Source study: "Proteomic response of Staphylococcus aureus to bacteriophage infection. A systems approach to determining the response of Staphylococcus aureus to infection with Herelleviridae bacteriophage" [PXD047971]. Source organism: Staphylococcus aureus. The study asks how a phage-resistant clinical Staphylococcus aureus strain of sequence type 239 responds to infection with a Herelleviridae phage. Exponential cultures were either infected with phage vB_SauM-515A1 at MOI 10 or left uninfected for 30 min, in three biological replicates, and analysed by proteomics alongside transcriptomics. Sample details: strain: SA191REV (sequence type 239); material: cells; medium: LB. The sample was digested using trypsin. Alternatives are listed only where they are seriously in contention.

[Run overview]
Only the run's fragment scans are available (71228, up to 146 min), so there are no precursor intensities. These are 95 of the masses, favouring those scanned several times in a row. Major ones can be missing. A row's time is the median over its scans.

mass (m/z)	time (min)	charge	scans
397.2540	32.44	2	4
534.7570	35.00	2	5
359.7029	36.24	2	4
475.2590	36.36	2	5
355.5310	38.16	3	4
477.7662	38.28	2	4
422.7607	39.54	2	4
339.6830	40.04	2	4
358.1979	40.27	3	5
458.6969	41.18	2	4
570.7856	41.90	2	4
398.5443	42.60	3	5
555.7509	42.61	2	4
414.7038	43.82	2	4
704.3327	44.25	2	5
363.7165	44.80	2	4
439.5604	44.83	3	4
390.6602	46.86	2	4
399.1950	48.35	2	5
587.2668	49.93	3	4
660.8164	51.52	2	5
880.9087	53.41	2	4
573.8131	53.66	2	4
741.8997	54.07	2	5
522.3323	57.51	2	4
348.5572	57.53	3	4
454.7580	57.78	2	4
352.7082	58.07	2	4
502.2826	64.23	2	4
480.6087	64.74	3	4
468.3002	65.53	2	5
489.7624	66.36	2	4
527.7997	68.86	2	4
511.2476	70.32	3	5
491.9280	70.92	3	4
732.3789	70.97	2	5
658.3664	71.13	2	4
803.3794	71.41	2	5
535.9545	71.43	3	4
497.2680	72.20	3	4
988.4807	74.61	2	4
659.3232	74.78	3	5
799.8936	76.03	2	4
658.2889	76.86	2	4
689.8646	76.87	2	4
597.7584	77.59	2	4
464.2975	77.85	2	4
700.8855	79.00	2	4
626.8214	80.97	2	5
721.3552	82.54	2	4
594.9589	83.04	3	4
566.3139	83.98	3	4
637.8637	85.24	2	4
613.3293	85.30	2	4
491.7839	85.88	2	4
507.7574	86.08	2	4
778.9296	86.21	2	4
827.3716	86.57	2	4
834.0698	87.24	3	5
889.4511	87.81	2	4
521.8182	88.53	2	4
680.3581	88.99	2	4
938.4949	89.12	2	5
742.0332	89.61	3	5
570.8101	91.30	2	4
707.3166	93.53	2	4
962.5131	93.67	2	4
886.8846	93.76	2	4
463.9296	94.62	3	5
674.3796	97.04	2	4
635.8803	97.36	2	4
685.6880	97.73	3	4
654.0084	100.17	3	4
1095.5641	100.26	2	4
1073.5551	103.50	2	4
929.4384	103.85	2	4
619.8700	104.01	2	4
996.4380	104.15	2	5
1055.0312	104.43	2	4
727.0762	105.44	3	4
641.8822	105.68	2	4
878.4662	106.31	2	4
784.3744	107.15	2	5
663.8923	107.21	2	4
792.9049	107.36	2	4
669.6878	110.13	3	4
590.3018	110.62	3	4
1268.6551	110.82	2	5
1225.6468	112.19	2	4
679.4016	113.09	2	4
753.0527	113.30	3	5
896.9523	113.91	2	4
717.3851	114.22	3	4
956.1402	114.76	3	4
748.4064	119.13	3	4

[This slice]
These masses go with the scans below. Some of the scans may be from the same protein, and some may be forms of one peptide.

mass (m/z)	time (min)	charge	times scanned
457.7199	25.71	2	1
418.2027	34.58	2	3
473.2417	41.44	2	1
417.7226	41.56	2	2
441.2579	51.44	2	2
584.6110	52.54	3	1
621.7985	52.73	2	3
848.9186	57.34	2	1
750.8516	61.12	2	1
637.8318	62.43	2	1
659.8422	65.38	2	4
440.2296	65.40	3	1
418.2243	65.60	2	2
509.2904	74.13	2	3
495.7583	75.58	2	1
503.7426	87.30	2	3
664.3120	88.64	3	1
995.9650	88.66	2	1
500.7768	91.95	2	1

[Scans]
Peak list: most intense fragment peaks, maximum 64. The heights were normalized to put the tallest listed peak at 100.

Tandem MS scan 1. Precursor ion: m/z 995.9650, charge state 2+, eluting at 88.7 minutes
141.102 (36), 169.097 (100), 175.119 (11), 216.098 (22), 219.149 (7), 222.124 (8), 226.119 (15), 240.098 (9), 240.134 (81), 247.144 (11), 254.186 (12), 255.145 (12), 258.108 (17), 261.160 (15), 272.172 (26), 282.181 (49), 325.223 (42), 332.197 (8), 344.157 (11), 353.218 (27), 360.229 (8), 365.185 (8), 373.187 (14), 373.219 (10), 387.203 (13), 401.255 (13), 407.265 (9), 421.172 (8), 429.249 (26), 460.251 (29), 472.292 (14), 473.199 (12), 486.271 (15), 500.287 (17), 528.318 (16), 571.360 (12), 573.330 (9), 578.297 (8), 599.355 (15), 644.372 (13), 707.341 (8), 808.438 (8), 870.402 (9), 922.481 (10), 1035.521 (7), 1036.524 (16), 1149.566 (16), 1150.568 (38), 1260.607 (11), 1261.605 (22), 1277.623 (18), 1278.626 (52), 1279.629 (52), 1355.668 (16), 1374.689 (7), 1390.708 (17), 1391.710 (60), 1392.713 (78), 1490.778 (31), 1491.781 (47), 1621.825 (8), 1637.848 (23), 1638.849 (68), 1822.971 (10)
Peptide candidates:
#1 SQQEYPQFLYENVMSK [85%]
#2 something unlisted [15%]
Source protein: Penicillin binding protein 2 (pbp2, A0A6F8Z5L1)
Interpreted peaks: 216.10 is b2, 1355.67 is y11, 473.20 is b4, 344.16 is b3, 870.40 is y7, 365.19 is y3, 578.30 is y5, 707.34 is y6

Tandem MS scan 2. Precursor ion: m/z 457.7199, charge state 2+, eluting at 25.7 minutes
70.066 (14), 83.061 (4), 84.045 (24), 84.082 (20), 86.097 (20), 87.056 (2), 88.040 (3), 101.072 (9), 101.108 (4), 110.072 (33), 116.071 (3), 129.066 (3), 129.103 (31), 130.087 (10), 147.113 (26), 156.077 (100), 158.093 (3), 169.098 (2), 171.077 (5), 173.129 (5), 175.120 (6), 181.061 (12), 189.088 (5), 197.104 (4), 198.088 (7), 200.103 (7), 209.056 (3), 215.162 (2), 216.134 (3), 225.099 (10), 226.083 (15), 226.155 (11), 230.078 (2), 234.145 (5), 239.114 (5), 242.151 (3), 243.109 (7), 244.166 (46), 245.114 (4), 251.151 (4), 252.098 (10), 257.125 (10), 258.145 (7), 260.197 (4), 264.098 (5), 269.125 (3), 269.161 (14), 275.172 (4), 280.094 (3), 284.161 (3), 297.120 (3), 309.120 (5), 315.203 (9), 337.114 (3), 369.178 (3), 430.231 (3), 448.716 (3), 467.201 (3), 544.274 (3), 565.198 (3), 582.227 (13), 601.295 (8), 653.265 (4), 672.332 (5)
Peptide candidates:
#1 QNAGNDAPK [99%]
Source protein: Penicillin binding protein 2 (pbp2, A0A6F8Z5L1)
Interpreted peaks: 244.17 is y2, 129.10 is y1-H2O, 147.11 is y1, 84.05 is imm Q-NH3, 84.08 is imm K-NH3, 226.08 is b2-NH3, 70.07 is imm P, 582.23 is b6-H2O, 226.16 is y2-H2O, 225.10 is b2-H2O, 130.09 is y1-NH3, 101.07 is a1, 315.20 is y3, 601.30 is y6, 243.11 is b2, 672.33 is y7, 653.27 is b7-H2O, 101.11 is imm K, 430.23 is y4, 297.12 is b3-NH3, 544.27 is y5, 448.72 is prec-H2O++, 88.04 is imm D, 467.20 is b5-H2O, 87.06 is imm N

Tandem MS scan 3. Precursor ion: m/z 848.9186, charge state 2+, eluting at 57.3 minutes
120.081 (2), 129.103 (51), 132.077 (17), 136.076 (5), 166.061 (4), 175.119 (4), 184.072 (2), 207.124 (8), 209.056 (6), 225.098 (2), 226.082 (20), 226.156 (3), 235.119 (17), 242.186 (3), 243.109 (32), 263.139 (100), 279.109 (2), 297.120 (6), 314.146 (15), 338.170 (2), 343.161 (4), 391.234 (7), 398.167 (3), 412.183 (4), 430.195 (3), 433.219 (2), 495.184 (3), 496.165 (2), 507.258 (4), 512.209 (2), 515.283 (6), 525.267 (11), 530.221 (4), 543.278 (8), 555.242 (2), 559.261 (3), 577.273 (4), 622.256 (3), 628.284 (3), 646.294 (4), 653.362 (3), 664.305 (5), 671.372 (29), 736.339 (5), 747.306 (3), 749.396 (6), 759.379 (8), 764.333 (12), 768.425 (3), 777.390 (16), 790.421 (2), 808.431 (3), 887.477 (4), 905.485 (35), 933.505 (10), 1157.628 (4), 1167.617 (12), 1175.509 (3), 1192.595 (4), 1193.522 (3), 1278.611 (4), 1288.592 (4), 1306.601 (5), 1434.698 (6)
Peptide candidates:
#1 NQATDPHPTGSSLKPF [90%]
Source protein: Penicillin binding protein 2 (pbp2, A0A6F8Z5L1)
Interpreted peaks: 263.14 is y2, 243.11 is b2, 226.08 is b2-NH3, 235.12 is internal PH, 314.15 is b3, 1167.62 is y11, 764.33 is b7, 933.51 is y9, 543.28 is internal PTGSSL, 207.12 is internal PH-CO, 391.23 is y3, 297.12 is b3-NH3, 1434.70 is b14, 736.34 is a7, 1306.60 is b13, 343.16 is internal PTGS, 530.22 is b5, 1288.59 is b13-H2O, 1278.61 is a13, 577.27 is internal PHPTGS, 747.31 is b7-NH3, 1175.51 is b12-H2O, 226.16 is internal KP, 430.20 is internal PTGSS, 1193.52 is b12, 398.17 is b4-NH3, 242.19 is internal LK, 512.21 is b5-H2O, 120.08 is imm F, 225.10 is b2-H2O, 433.22 is internal PHPT

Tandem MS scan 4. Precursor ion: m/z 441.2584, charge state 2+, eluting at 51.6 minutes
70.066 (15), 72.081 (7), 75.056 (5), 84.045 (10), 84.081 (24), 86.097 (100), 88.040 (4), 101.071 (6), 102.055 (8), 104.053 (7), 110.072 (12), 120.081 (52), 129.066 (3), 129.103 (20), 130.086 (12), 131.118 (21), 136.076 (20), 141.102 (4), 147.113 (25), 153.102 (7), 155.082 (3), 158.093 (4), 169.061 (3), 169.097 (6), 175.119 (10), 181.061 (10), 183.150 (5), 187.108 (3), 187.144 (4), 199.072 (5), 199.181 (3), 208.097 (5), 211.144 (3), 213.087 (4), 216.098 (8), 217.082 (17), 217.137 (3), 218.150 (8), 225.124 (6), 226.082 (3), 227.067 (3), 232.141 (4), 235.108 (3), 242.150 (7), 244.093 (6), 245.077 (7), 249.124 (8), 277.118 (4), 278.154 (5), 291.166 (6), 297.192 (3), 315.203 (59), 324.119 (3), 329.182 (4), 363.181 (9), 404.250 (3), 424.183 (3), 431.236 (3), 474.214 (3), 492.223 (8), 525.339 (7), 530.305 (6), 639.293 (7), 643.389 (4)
Peptide candidates:
#1 LQDPIPAK [99%]
Source protein: Penicillin binding protein 2 (pbp2, A0A6F8Z5L1)
Interpreted peaks: 86.10 is imm L/I, 315.20 is y3, 147.11 is y1, 84.08 is imm K-NH3, 129.10 is y1-H2O, 70.07 is imm P, 130.09 is y1-NH3, 84.05 is imm Q-NH3, 218.15 is y2, 242.15 is b2, 525.34 is y5, 101.07 is imm Q, 225.12 is b2-NH3, 88.04 is imm D, 329.18 is a3, 297.19 is y3-H2O

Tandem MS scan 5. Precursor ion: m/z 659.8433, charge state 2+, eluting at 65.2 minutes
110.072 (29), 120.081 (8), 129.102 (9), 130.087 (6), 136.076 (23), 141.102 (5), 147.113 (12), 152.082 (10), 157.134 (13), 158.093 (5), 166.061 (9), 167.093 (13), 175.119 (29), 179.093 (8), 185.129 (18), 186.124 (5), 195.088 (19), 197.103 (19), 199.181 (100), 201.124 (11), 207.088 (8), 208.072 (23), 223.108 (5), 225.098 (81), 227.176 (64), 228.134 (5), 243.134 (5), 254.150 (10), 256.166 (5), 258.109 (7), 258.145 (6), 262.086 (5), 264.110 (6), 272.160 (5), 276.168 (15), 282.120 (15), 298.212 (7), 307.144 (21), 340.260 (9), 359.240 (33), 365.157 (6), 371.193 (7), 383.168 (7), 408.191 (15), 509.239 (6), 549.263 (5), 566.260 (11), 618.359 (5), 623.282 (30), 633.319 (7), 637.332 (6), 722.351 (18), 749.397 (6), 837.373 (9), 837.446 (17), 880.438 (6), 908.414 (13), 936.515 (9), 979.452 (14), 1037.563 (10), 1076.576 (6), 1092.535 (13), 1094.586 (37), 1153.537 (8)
Peptide candidates:
#1 SHGTVSIYDALR [50%]
#2 SHGTVSIYDAIR [50%]
Leucine and isoleucine cannot be told apart here.
Source protein: Penicillin binding protein 2 (pbp2, A0A6F8Z5L1)
Interpreted peaks (best match): 225.10 is b2, 1094.59 is y10, 359.24 is y3, 110.07 is imm H, 175.12 is y1, 136.08 is imm Y, 197.10 is a2, 837.45 is y7, 282.12 is b3, 1037.56 is y9, 936.52 is y8, 207.09 is b2-H2O, 383.17 is b4, 1076.58 is y10-H2O, 264.11 is b3-H2O, 637.33 is y5, 365.16 is b4-H2O, 258.15 is internal GTV, 158.09 is y1-NH3

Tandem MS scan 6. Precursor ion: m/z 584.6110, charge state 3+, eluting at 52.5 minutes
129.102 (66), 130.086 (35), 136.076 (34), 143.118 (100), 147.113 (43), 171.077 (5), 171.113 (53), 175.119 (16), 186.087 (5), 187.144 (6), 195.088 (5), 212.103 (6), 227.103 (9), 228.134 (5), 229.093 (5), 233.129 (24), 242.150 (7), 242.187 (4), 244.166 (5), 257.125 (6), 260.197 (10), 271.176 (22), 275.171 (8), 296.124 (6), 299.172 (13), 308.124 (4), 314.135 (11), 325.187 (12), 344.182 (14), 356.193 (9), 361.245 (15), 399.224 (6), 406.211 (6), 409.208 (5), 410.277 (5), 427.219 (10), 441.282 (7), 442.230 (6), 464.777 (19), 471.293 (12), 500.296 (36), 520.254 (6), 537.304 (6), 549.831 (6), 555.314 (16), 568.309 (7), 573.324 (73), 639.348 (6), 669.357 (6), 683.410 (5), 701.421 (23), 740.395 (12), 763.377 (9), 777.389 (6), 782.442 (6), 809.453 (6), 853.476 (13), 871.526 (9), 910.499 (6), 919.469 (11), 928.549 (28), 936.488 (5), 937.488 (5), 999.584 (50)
Peptide candidates:
#1 PYGSAYGHGVSGVNMGAK [75%]
#2 PYGSAYGHGVAGVNM[Oxidation]GAK [5%]
#3 something unlisted [20%]
More than one sequence is compatible with the scan.
Source protein: Penicillin binding protein 2 (pbp2, A0A6F8Z5L1), if the peptide is right
Interpreted peaks (best match): 129.10 is y1-H2O, 147.11 is y1, 130.09 is y1-NH3, 136.08 is imm Y, 233.13 is a2, 919.47 is y10, 763.38 is y8, 275.17 is y3, 520.25 is y5, 406.21 is y4

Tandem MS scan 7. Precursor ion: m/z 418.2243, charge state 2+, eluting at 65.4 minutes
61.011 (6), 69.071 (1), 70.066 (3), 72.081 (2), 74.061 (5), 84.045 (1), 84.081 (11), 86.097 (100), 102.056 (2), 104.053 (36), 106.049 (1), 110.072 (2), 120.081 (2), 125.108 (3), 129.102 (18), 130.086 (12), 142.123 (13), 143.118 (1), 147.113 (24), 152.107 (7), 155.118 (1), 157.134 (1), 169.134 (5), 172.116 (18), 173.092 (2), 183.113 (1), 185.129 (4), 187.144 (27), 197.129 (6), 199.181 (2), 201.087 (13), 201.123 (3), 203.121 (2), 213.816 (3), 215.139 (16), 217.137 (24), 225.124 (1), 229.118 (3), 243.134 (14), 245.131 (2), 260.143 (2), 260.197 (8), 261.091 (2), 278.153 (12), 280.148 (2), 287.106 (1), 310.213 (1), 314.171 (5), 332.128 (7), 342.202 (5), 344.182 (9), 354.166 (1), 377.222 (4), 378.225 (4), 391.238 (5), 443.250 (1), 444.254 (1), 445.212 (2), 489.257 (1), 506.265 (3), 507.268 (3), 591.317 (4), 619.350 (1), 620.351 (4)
Peptide candidates: not identified

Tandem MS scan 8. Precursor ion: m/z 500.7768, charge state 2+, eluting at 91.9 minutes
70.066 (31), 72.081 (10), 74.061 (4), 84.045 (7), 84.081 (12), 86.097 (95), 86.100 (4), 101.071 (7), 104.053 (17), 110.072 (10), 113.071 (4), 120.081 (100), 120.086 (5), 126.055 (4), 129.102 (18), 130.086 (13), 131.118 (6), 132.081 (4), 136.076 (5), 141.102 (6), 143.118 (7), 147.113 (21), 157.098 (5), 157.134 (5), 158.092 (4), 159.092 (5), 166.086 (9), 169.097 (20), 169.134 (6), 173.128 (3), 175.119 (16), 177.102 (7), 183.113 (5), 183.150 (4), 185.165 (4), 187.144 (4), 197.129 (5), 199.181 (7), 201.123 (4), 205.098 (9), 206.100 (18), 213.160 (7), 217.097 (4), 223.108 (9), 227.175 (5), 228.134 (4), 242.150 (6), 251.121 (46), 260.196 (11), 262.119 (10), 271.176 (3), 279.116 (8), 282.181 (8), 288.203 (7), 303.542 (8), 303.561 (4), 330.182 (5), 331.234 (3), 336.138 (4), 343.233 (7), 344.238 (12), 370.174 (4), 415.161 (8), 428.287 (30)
Peptide candidates:
#1 [Gln->pyro-Glu]-QSFNIPALK [95%]
Source protein: Penicillin binding protein 2 (pbp2, A0A6F8Z5L1)
Interpreted peaks: 120.08 is imm F, 86.10 is imm L/I, 70.07 is imm P, 428.29 is y4, 147.11 is y1, 169.10 is internal PA, 129.10 is y1-H2O, 130.09 is y1-NH3, 84.08 is imm K-NH3, 260.20 is y2, 262.12 is internal FN, 282.18 is internal IPA, 101.07 is imm Q, 84.05 is a1, 141.10 is internal PA-CO, 228.13 is internal NI, 331.23 is y3

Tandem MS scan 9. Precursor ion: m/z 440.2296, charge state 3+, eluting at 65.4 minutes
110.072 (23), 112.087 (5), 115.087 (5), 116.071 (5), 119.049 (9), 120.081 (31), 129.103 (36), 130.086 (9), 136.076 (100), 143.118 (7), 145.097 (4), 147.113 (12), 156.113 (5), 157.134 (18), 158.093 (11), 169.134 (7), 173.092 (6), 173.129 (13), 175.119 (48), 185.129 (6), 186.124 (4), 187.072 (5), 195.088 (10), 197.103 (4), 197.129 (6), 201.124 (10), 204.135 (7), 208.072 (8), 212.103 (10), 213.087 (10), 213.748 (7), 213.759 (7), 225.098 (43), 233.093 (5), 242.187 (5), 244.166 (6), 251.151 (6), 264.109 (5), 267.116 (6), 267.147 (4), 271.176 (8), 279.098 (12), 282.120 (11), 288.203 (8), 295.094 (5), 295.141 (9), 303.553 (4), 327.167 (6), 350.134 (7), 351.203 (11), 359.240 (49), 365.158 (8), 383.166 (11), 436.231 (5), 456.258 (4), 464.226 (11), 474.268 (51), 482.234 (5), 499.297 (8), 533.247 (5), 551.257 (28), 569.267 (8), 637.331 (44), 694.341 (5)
Peptide candidates:
#1 SHGTVSIYDALR [50%]
#2 SHGTVSIYDAIR [50%]
Leucine and isoleucine cannot be told apart here.
Source protein: Penicillin binding protein 2 (pbp2, A0A6F8Z5L1)
Interpreted peaks (best match): 136.08 is imm Y, 474.27 is y4, 359.24 is y3, 175.12 is y1, 637.33 is y5, 225.10 is b2, 551.26 is b6-H2O, 110.07 is imm H, 157.13 is internal AL-CO, 173.13 is internal TV-CO, 279.10 is internal YD, 282.12 is b3, 464.23 is b5-H2O, 383.17 is b4, 158.09 is y1-NH3, 195.09 is internal HG, 201.12 is internal TV, 271.18 is y2-NH3, 288.20 is y2, 365.16 is b4-H2O, 569.27 is b6, 350.13 is internal YDA, 185.13 is internal AL, 482.23 is b5, 187.07 is internal DA, 112.09 is imm R-NH3, 264.11 is b3-H2O, 456.26 is y4-H2O, 197.10 is a2

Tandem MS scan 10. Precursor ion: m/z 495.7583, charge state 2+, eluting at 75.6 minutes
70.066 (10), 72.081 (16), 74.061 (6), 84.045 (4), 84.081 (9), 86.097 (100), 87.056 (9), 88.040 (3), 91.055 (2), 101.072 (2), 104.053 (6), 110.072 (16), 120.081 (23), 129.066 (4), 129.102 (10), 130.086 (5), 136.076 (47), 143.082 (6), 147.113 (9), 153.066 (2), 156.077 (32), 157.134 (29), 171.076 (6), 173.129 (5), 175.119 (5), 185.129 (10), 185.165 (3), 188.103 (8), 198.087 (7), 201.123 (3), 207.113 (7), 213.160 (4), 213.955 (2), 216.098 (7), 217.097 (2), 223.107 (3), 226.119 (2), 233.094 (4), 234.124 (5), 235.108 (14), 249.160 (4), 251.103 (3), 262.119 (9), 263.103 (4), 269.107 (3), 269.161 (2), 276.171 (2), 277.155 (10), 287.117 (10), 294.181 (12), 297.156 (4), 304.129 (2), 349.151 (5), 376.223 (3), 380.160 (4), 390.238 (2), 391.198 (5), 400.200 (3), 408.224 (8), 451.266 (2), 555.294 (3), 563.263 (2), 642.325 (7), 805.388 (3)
Peptide candidates:
#1 NTVLYLMH [75%]
#2 something unlisted [25%]
Source protein: Penicillin binding protein 2 (pbp2, A0A6F8Z5L1), if the peptide is right
Interpreted peaks: 86.10 is imm L/I, 136.08 is imm Y, 156.08 is y1, 110.07 is imm H, 72.08 is imm V, 287.12 is y2, 277.16 is internal LY, 87.06 is a1, 188.10 is a2, 198.09 is b2-H2O, 216.10 is b2, 104.05 is imm M, 74.06 is imm T, 173.13 is internal TV-CO, 249.16 is internal LY-CO, 297.16 is b3-H2O, 213.16 is internal VL, 269.11 is y2-H2O, 185.17 is internal VL-CO, 376.22 is internal VLY, 400.20 is y3, 201.12 is internal TV, 563.26 is y4, 390.24 is internal LYL

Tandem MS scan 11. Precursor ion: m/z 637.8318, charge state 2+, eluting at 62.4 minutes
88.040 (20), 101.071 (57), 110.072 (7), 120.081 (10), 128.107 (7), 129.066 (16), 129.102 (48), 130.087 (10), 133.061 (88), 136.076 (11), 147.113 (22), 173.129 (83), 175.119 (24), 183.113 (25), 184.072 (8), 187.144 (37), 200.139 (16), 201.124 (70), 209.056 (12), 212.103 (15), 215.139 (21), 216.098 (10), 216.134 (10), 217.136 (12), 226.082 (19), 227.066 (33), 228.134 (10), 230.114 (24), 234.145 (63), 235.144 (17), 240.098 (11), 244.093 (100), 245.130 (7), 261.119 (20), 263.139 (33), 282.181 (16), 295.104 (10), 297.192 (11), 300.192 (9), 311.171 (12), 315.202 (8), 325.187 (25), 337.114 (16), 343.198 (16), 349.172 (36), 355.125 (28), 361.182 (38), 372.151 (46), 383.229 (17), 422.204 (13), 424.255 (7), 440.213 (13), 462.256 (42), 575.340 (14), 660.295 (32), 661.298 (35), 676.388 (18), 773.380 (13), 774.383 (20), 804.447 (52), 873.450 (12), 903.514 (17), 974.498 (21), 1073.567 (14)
Peptide candidates:
#1 DQQVGATILDSK [99%]
Source protein: Penicillin binding protein 2 (pbp2, A0A6F8Z5L1)
Interpreted peaks: 244.09 is b2, 234.15 is y2, 101.07 is imm Q, 804.45 is y8, 129.10 is y1-H2O, 372.15 is b3, 462.26 is y4, 349.17 is y3, 227.07 is b2-NH3, 355.13 is b3-NH3, 230.11 is internal GAT, 147.11 is y1, 88.04 is a1, 226.08 is b2-H2O, 676.39 is y6, 903.51 is y9, 343.20 is internal GATI, 212.10 is internal GAT-H2O, 575.34 is y5, 228.13 is internal VGA, 216.13 is y2-H2O, 130.09 is y1-NH3, 216.10 is a2

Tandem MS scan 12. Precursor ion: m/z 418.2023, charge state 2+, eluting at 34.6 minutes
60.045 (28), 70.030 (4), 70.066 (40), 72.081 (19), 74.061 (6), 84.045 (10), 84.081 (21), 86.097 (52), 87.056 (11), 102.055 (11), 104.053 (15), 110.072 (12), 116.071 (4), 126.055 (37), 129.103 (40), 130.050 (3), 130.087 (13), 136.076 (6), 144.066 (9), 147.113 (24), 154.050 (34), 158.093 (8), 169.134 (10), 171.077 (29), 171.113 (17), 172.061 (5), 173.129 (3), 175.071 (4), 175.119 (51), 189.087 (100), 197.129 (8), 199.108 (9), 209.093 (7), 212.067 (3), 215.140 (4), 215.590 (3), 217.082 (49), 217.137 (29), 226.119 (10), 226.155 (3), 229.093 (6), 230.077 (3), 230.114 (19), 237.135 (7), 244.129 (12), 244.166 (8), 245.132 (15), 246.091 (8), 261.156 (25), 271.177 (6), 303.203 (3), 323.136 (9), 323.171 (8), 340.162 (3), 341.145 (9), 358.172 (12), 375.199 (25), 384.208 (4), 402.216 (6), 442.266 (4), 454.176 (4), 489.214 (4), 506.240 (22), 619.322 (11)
Peptide candidates:
#1 SELMNNK [99%]
Source protein: Penicillin binding protein 2 (pbp2, A0A6F8Z5L1)
Interpreted peaks: 189.09 is a2, 86.10 is imm L/I, 217.08 is b2, 129.10 is y1-H2O, 60.05 is a1, 375.20 is y3, 261.16 is y2, 147.11 is y1, 506.24 is y4, 84.08 is imm K-NH3, 104.05 is imm M, 130.09 is y1-NH3, 358.17 is y3-NH3, 244.13 is y2-NH3, 102.06 is imm E, 87.06 is imm N, 619.32 is y5, 84.05 is imm E-H2O, 489.21 is y4-NH3

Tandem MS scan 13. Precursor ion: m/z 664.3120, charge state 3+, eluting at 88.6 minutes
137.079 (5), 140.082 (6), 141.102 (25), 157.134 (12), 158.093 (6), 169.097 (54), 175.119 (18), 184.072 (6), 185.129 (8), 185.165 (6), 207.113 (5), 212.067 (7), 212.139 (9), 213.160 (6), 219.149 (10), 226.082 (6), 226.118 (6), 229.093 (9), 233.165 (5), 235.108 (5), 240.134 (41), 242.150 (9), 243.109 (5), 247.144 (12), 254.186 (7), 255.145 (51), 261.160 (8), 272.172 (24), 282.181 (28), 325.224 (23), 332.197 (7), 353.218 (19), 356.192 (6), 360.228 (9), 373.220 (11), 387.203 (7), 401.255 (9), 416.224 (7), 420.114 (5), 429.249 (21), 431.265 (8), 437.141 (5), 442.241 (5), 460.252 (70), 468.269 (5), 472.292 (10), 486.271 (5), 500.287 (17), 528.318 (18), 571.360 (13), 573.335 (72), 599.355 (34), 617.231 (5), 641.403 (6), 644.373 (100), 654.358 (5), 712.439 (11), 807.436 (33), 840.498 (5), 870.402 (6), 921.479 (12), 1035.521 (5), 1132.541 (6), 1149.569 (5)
Peptide candidates:
#1 SQQEYPQFLYENVMSK [55%]
#2 YKDSM[Oxidation]SGYGESQNKPRK [15%]
#3 something unlisted [30%]
More than one sequence is compatible with the scan.
Source protein: Penicillin binding protein 2 (pbp2, A0A6F8Z5L1), if the peptide is right
Interpreted peaks (best match): 870.40 is y7

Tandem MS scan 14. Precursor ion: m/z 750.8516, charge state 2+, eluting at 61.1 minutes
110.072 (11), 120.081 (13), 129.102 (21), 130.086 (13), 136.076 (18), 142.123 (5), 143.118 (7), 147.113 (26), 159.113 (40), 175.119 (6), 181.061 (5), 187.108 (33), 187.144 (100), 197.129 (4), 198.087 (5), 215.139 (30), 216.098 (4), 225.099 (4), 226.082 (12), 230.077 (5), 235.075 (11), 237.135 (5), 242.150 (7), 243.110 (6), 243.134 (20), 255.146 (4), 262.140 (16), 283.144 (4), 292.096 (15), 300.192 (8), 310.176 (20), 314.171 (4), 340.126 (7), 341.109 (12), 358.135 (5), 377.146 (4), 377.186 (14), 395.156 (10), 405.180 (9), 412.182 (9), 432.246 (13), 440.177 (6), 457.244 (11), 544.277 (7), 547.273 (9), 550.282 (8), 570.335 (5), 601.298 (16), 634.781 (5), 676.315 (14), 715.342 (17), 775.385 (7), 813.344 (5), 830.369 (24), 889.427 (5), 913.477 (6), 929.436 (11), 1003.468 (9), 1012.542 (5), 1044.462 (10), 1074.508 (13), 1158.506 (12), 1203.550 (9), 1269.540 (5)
Peptide candidates:
#1 TLQNDVDNGSFYK [99%]
Source protein: Penicillin binding protein 2 (pbp2, A0A6F8Z5L1)
Interpreted peaks: 187.14 is a2, 215.14 is b2, 147.11 is y1, 830.37 is y7, 129.10 is y1-H2O, 310.18 is y2, 136.08 is imm Y, 715.34 is y6, 601.30 is y5, 120.08 is imm F, 130.09 is y1-NH3, 1158.51 is y10, 457.24 is b4, 929.44 is y8, 1044.46 is b10, 544.28 is y4, 242.15 is internal LQ, 243.11 is internal QN, 634.78 is y11-H2O++, 1269.54 is y11-NH3, 230.08 is internal ND, 813.34 is y7-NH3, 358.14 is internal QND, 197.13 is b2-H2O

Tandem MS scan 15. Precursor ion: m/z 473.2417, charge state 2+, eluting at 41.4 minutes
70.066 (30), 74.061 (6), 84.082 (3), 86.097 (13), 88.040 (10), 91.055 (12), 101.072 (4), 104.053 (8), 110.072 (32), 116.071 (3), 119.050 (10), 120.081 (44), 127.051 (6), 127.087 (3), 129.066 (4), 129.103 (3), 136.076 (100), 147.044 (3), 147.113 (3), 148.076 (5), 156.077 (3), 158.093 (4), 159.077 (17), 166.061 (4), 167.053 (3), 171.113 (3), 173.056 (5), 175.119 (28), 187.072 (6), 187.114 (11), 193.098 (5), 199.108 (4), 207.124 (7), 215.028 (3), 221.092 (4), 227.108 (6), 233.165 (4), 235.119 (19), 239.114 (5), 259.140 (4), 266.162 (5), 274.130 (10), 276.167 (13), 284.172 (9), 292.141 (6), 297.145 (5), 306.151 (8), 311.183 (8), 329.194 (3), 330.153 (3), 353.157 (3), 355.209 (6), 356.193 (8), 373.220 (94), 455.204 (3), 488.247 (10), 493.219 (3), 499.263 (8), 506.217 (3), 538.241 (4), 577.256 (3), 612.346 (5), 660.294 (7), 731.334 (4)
Peptide candidates:
#1 DAFLSQHK [99%]
Source protein: Penicillin binding protein 2 (pbp2, A0A6F8Z5L1)
Interpreted peaks: 120.08 is imm F, 110.07 is imm H, 159.08 is a2, 86.10 is imm L/I, 88.04 is a1, 284.17 is y2, 499.26 is y4, 187.07 is b2, 612.35 is y5, 266.16 is y2-H2O, 101.07 is imm Q, 147.11 is y1, 129.10 is y1-H2O, 84.08 is imm K-NH3, 353.16 is internal SQH
Probably co-isolated: YGPHTMAGDDPTR (3+), giving 175.12 is y1, 221.09 is b2, 276.17 is y2, 373.22 is y3, 455.20 is b4, 488.25 is y4, 660.29 is y6, 731.33 is y7

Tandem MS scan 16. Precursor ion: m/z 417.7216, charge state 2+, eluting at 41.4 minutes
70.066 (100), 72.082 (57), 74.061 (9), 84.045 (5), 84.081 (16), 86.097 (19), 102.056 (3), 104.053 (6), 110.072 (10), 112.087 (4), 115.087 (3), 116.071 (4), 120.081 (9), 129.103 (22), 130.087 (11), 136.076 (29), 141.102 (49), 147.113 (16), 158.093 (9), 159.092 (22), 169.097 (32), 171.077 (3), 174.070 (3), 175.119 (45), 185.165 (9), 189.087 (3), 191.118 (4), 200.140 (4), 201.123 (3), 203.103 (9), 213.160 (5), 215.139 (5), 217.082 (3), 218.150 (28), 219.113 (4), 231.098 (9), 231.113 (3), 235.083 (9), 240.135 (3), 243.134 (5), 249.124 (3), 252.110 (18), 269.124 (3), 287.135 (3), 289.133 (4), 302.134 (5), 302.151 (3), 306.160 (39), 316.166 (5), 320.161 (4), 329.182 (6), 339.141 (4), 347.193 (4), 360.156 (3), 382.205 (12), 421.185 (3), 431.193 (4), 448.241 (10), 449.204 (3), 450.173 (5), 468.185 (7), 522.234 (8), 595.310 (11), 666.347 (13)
Peptide candidates:
#1 APAFTEAK [99%]
Source protein: Penicillin binding protein 2 (pbp2, A0A6F8Z5L1)
Interpreted peaks: 70.07 is imm P, 141.10 is a2, 169.10 is b2, 218.15 is y2, 129.10 is y1-H2O, 84.08 is imm K-NH3, 147.11 is y1, 666.35 is y6, 382.21 is y7++, 130.09 is y1-NH3, 595.31 is y5, 448.24 is y4, 74.06 is imm T, 120.08 is imm F, 329.18 is y3-H2O, 84.05 is imm E-H2O, 302.13 is internal TEA, 316.17 is internal PAF, 200.14 is y2-H2O, 347.19 is y3, 320.16 is internal AFT, 102.06 is imm E, 449.20 is internal AFTE, 302.15 is internal AFT-H2O, 201.12 is y2-NH3, 240.14 is b3
Probably co-isolated: NHSEYVTDMR (3+), giving 175.12 is y1, 252.11 is b2, 306.16 is y2, 339.14 is b3, 421.19 is y3, 468.19 is b4, 522.23 is y4

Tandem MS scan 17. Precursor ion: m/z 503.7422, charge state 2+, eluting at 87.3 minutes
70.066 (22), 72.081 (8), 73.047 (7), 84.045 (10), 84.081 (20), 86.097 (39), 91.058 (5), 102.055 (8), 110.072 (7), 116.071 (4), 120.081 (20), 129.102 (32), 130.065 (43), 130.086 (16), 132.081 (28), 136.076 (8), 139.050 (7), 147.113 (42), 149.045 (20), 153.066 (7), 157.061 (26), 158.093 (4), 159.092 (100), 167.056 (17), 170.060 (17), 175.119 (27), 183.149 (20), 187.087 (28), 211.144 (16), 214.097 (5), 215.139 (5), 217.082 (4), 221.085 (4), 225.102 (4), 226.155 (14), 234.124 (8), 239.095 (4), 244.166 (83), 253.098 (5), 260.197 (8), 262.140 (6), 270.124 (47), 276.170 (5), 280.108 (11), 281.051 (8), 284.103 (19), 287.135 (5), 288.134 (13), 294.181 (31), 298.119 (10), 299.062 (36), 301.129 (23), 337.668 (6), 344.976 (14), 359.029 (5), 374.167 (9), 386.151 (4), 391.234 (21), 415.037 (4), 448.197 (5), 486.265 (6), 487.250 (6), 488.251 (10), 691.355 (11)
Peptide candidates: unidentified

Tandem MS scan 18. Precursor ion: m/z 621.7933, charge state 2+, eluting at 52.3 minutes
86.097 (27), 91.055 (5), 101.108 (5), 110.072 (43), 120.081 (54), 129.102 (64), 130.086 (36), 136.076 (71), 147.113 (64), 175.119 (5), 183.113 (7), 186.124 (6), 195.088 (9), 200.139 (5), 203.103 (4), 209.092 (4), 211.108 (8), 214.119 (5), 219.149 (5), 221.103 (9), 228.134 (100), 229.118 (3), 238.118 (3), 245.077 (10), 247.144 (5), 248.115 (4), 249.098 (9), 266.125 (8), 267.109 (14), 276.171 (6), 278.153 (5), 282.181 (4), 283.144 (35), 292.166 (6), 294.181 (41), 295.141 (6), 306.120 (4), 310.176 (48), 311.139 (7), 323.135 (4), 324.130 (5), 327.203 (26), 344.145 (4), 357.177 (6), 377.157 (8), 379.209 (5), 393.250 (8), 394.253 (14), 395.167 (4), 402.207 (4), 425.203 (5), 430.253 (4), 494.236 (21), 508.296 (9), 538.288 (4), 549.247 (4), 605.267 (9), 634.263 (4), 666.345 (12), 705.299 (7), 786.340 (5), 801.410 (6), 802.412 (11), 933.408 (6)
Peptide candidates:
#1 FYEHGALDYK [99%]
Source protein: Penicillin binding protein 2 (pbp2, A0A6F8Z5L1)
Interpreted peaks: 136.08 is imm Y, 147.11 is y1, 129.10 is y1-H2O, 120.08 is imm F, 310.18 is y2, 110.07 is imm H, 130.09 is y1-NH3, 283.14 is a2, 86.10 is imm L/I, 267.11 is internal EH, 666.35 is y6, 195.09 is internal HG, 249.10 is internal EH-H2O, 266.13 is internal HGA, 311.14 is b2, 705.30 is b6, 933.41 is b8, 292.17 is y2-H2O, 357.18 is internal GALD, 425.20 is y3, 379.21 is internal HGAL, 324.13 is internal EHG, 101.11 is imm K, 402.21 is y7++, 634.26 is b5, 344.15 is b6-H2O++, 395.17 is internal EHGA, 306.12 is internal EHG-H2O, 538.29 is y4, 229.12 is internal LD

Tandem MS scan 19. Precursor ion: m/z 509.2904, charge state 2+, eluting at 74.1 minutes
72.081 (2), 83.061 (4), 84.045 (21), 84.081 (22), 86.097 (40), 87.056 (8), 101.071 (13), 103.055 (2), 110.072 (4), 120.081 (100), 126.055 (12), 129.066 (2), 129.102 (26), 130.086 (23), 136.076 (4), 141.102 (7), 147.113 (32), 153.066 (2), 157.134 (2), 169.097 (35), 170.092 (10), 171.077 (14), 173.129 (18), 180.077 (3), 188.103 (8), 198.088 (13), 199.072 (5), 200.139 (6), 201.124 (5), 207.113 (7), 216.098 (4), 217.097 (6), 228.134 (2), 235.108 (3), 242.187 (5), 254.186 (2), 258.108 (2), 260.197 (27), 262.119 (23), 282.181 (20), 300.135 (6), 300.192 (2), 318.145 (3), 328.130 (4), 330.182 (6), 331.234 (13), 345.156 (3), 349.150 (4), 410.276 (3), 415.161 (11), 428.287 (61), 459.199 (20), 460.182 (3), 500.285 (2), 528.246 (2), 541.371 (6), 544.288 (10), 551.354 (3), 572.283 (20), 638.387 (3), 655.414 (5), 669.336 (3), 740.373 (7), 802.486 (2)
Relative to scan 8, the neutral mass is about 17.03 Da heavier. Shared peaks include scan 8's y1, y2, y3 and y4.
Peptide candidates:
#1 QSFNIPALK [99%]
Source protein: Penicillin binding protein 2 (pbp2, A0A6F8Z5L1)
Interpreted peaks: 120.08 is imm F, 428.29 is y4, 86.10 is imm L/I, 169.10 is internal PA, 147.11 is y1, 260.20 is y2, 129.10 is y1-H2O, 130.09 is y1-NH3, 262.12 is internal FN, 84.08 is imm K-NH3, 84.05 is imm Q-NH3, 282.18 is internal IPA, 572.28 is b5-H2O, 459.20 is b4-H2O, 198.09 is b2-H2O, 331.23 is y3, 101.07 is a1, 188.10 is a2, 87.06 is imm N, 141.10 is internal PA-CO, 740.37 is b7-H2O, 207.11 is internal SF-CO, 217.10 is internal SF-H2O, 541.37 is y5, 200.14 is internal NI-CO, 242.19 is y2-H2O, 199.07 is b2-NH3, 655.41 is y6, 216.10 is b2, 349.15 is internal SFN, 638.39 is y6-NH3, 460.18 is b4-NH3, 235.11 is internal SF, 345.16 is b3-H2O, 410.28 is y4-H2O, 669.34 is b6-H2O, 228.13 is internal NI, 500.29 is prec-H2O++, 802.49 is y7

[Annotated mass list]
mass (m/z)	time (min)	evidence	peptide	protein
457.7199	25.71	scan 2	QNAGNDAPK	pbp2
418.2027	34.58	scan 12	SELMNNK	pbp2
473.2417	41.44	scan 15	DAFLSQHK	pbp2
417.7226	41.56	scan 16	APAFTEAK	pbp2
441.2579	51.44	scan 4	LQDPIPAK	pbp2
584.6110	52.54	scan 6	PYGSAYGHGVSGVNMGAK (uncertain)	pbp2, if the peptide is right
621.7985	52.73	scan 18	FYEHGALDYK	pbp2
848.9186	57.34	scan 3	NQATDPHPTGSSLKPF	pbp2
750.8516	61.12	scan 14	TLQNDVDNGSFYK	pbp2
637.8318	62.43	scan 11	DQQVGATILDSK	pbp2
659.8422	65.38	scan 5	SHGTVSIYDALR (I or L uncertain)	pbp2
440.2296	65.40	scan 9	SHGTVSIYDALR (I or L uncertain)	pbp2
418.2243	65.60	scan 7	no label	-
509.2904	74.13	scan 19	QSFNIPALK	pbp2
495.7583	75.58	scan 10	NTVLYLMH (uncertain)	pbp2, if the peptide is right
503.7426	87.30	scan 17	no label	-
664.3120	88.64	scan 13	SQQEYPQFLYENVMSK (uncertain)	pbp2, if the peptide is right
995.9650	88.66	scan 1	SQQEYPQFLYENVMSK	pbp2
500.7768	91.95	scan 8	[Gln->pyro-Glu]-QSFNIPALK	pbp2

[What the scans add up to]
- Scans 1, 2, 3, 4, 5, 8, 9, 11, 12, 14, 15, 16, 18 and 19: 12 peptides of Penicillin binding protein 2 (pbp2, A0A6F8Z5L1). These scans cover residues 61-76, 118-127, 173-180, 325-331, 359-371, 374-385, 405-420, 458-478, 485-493 and 656-671 of its 744 residues. Scans 6, 10 and 13 may belong here too.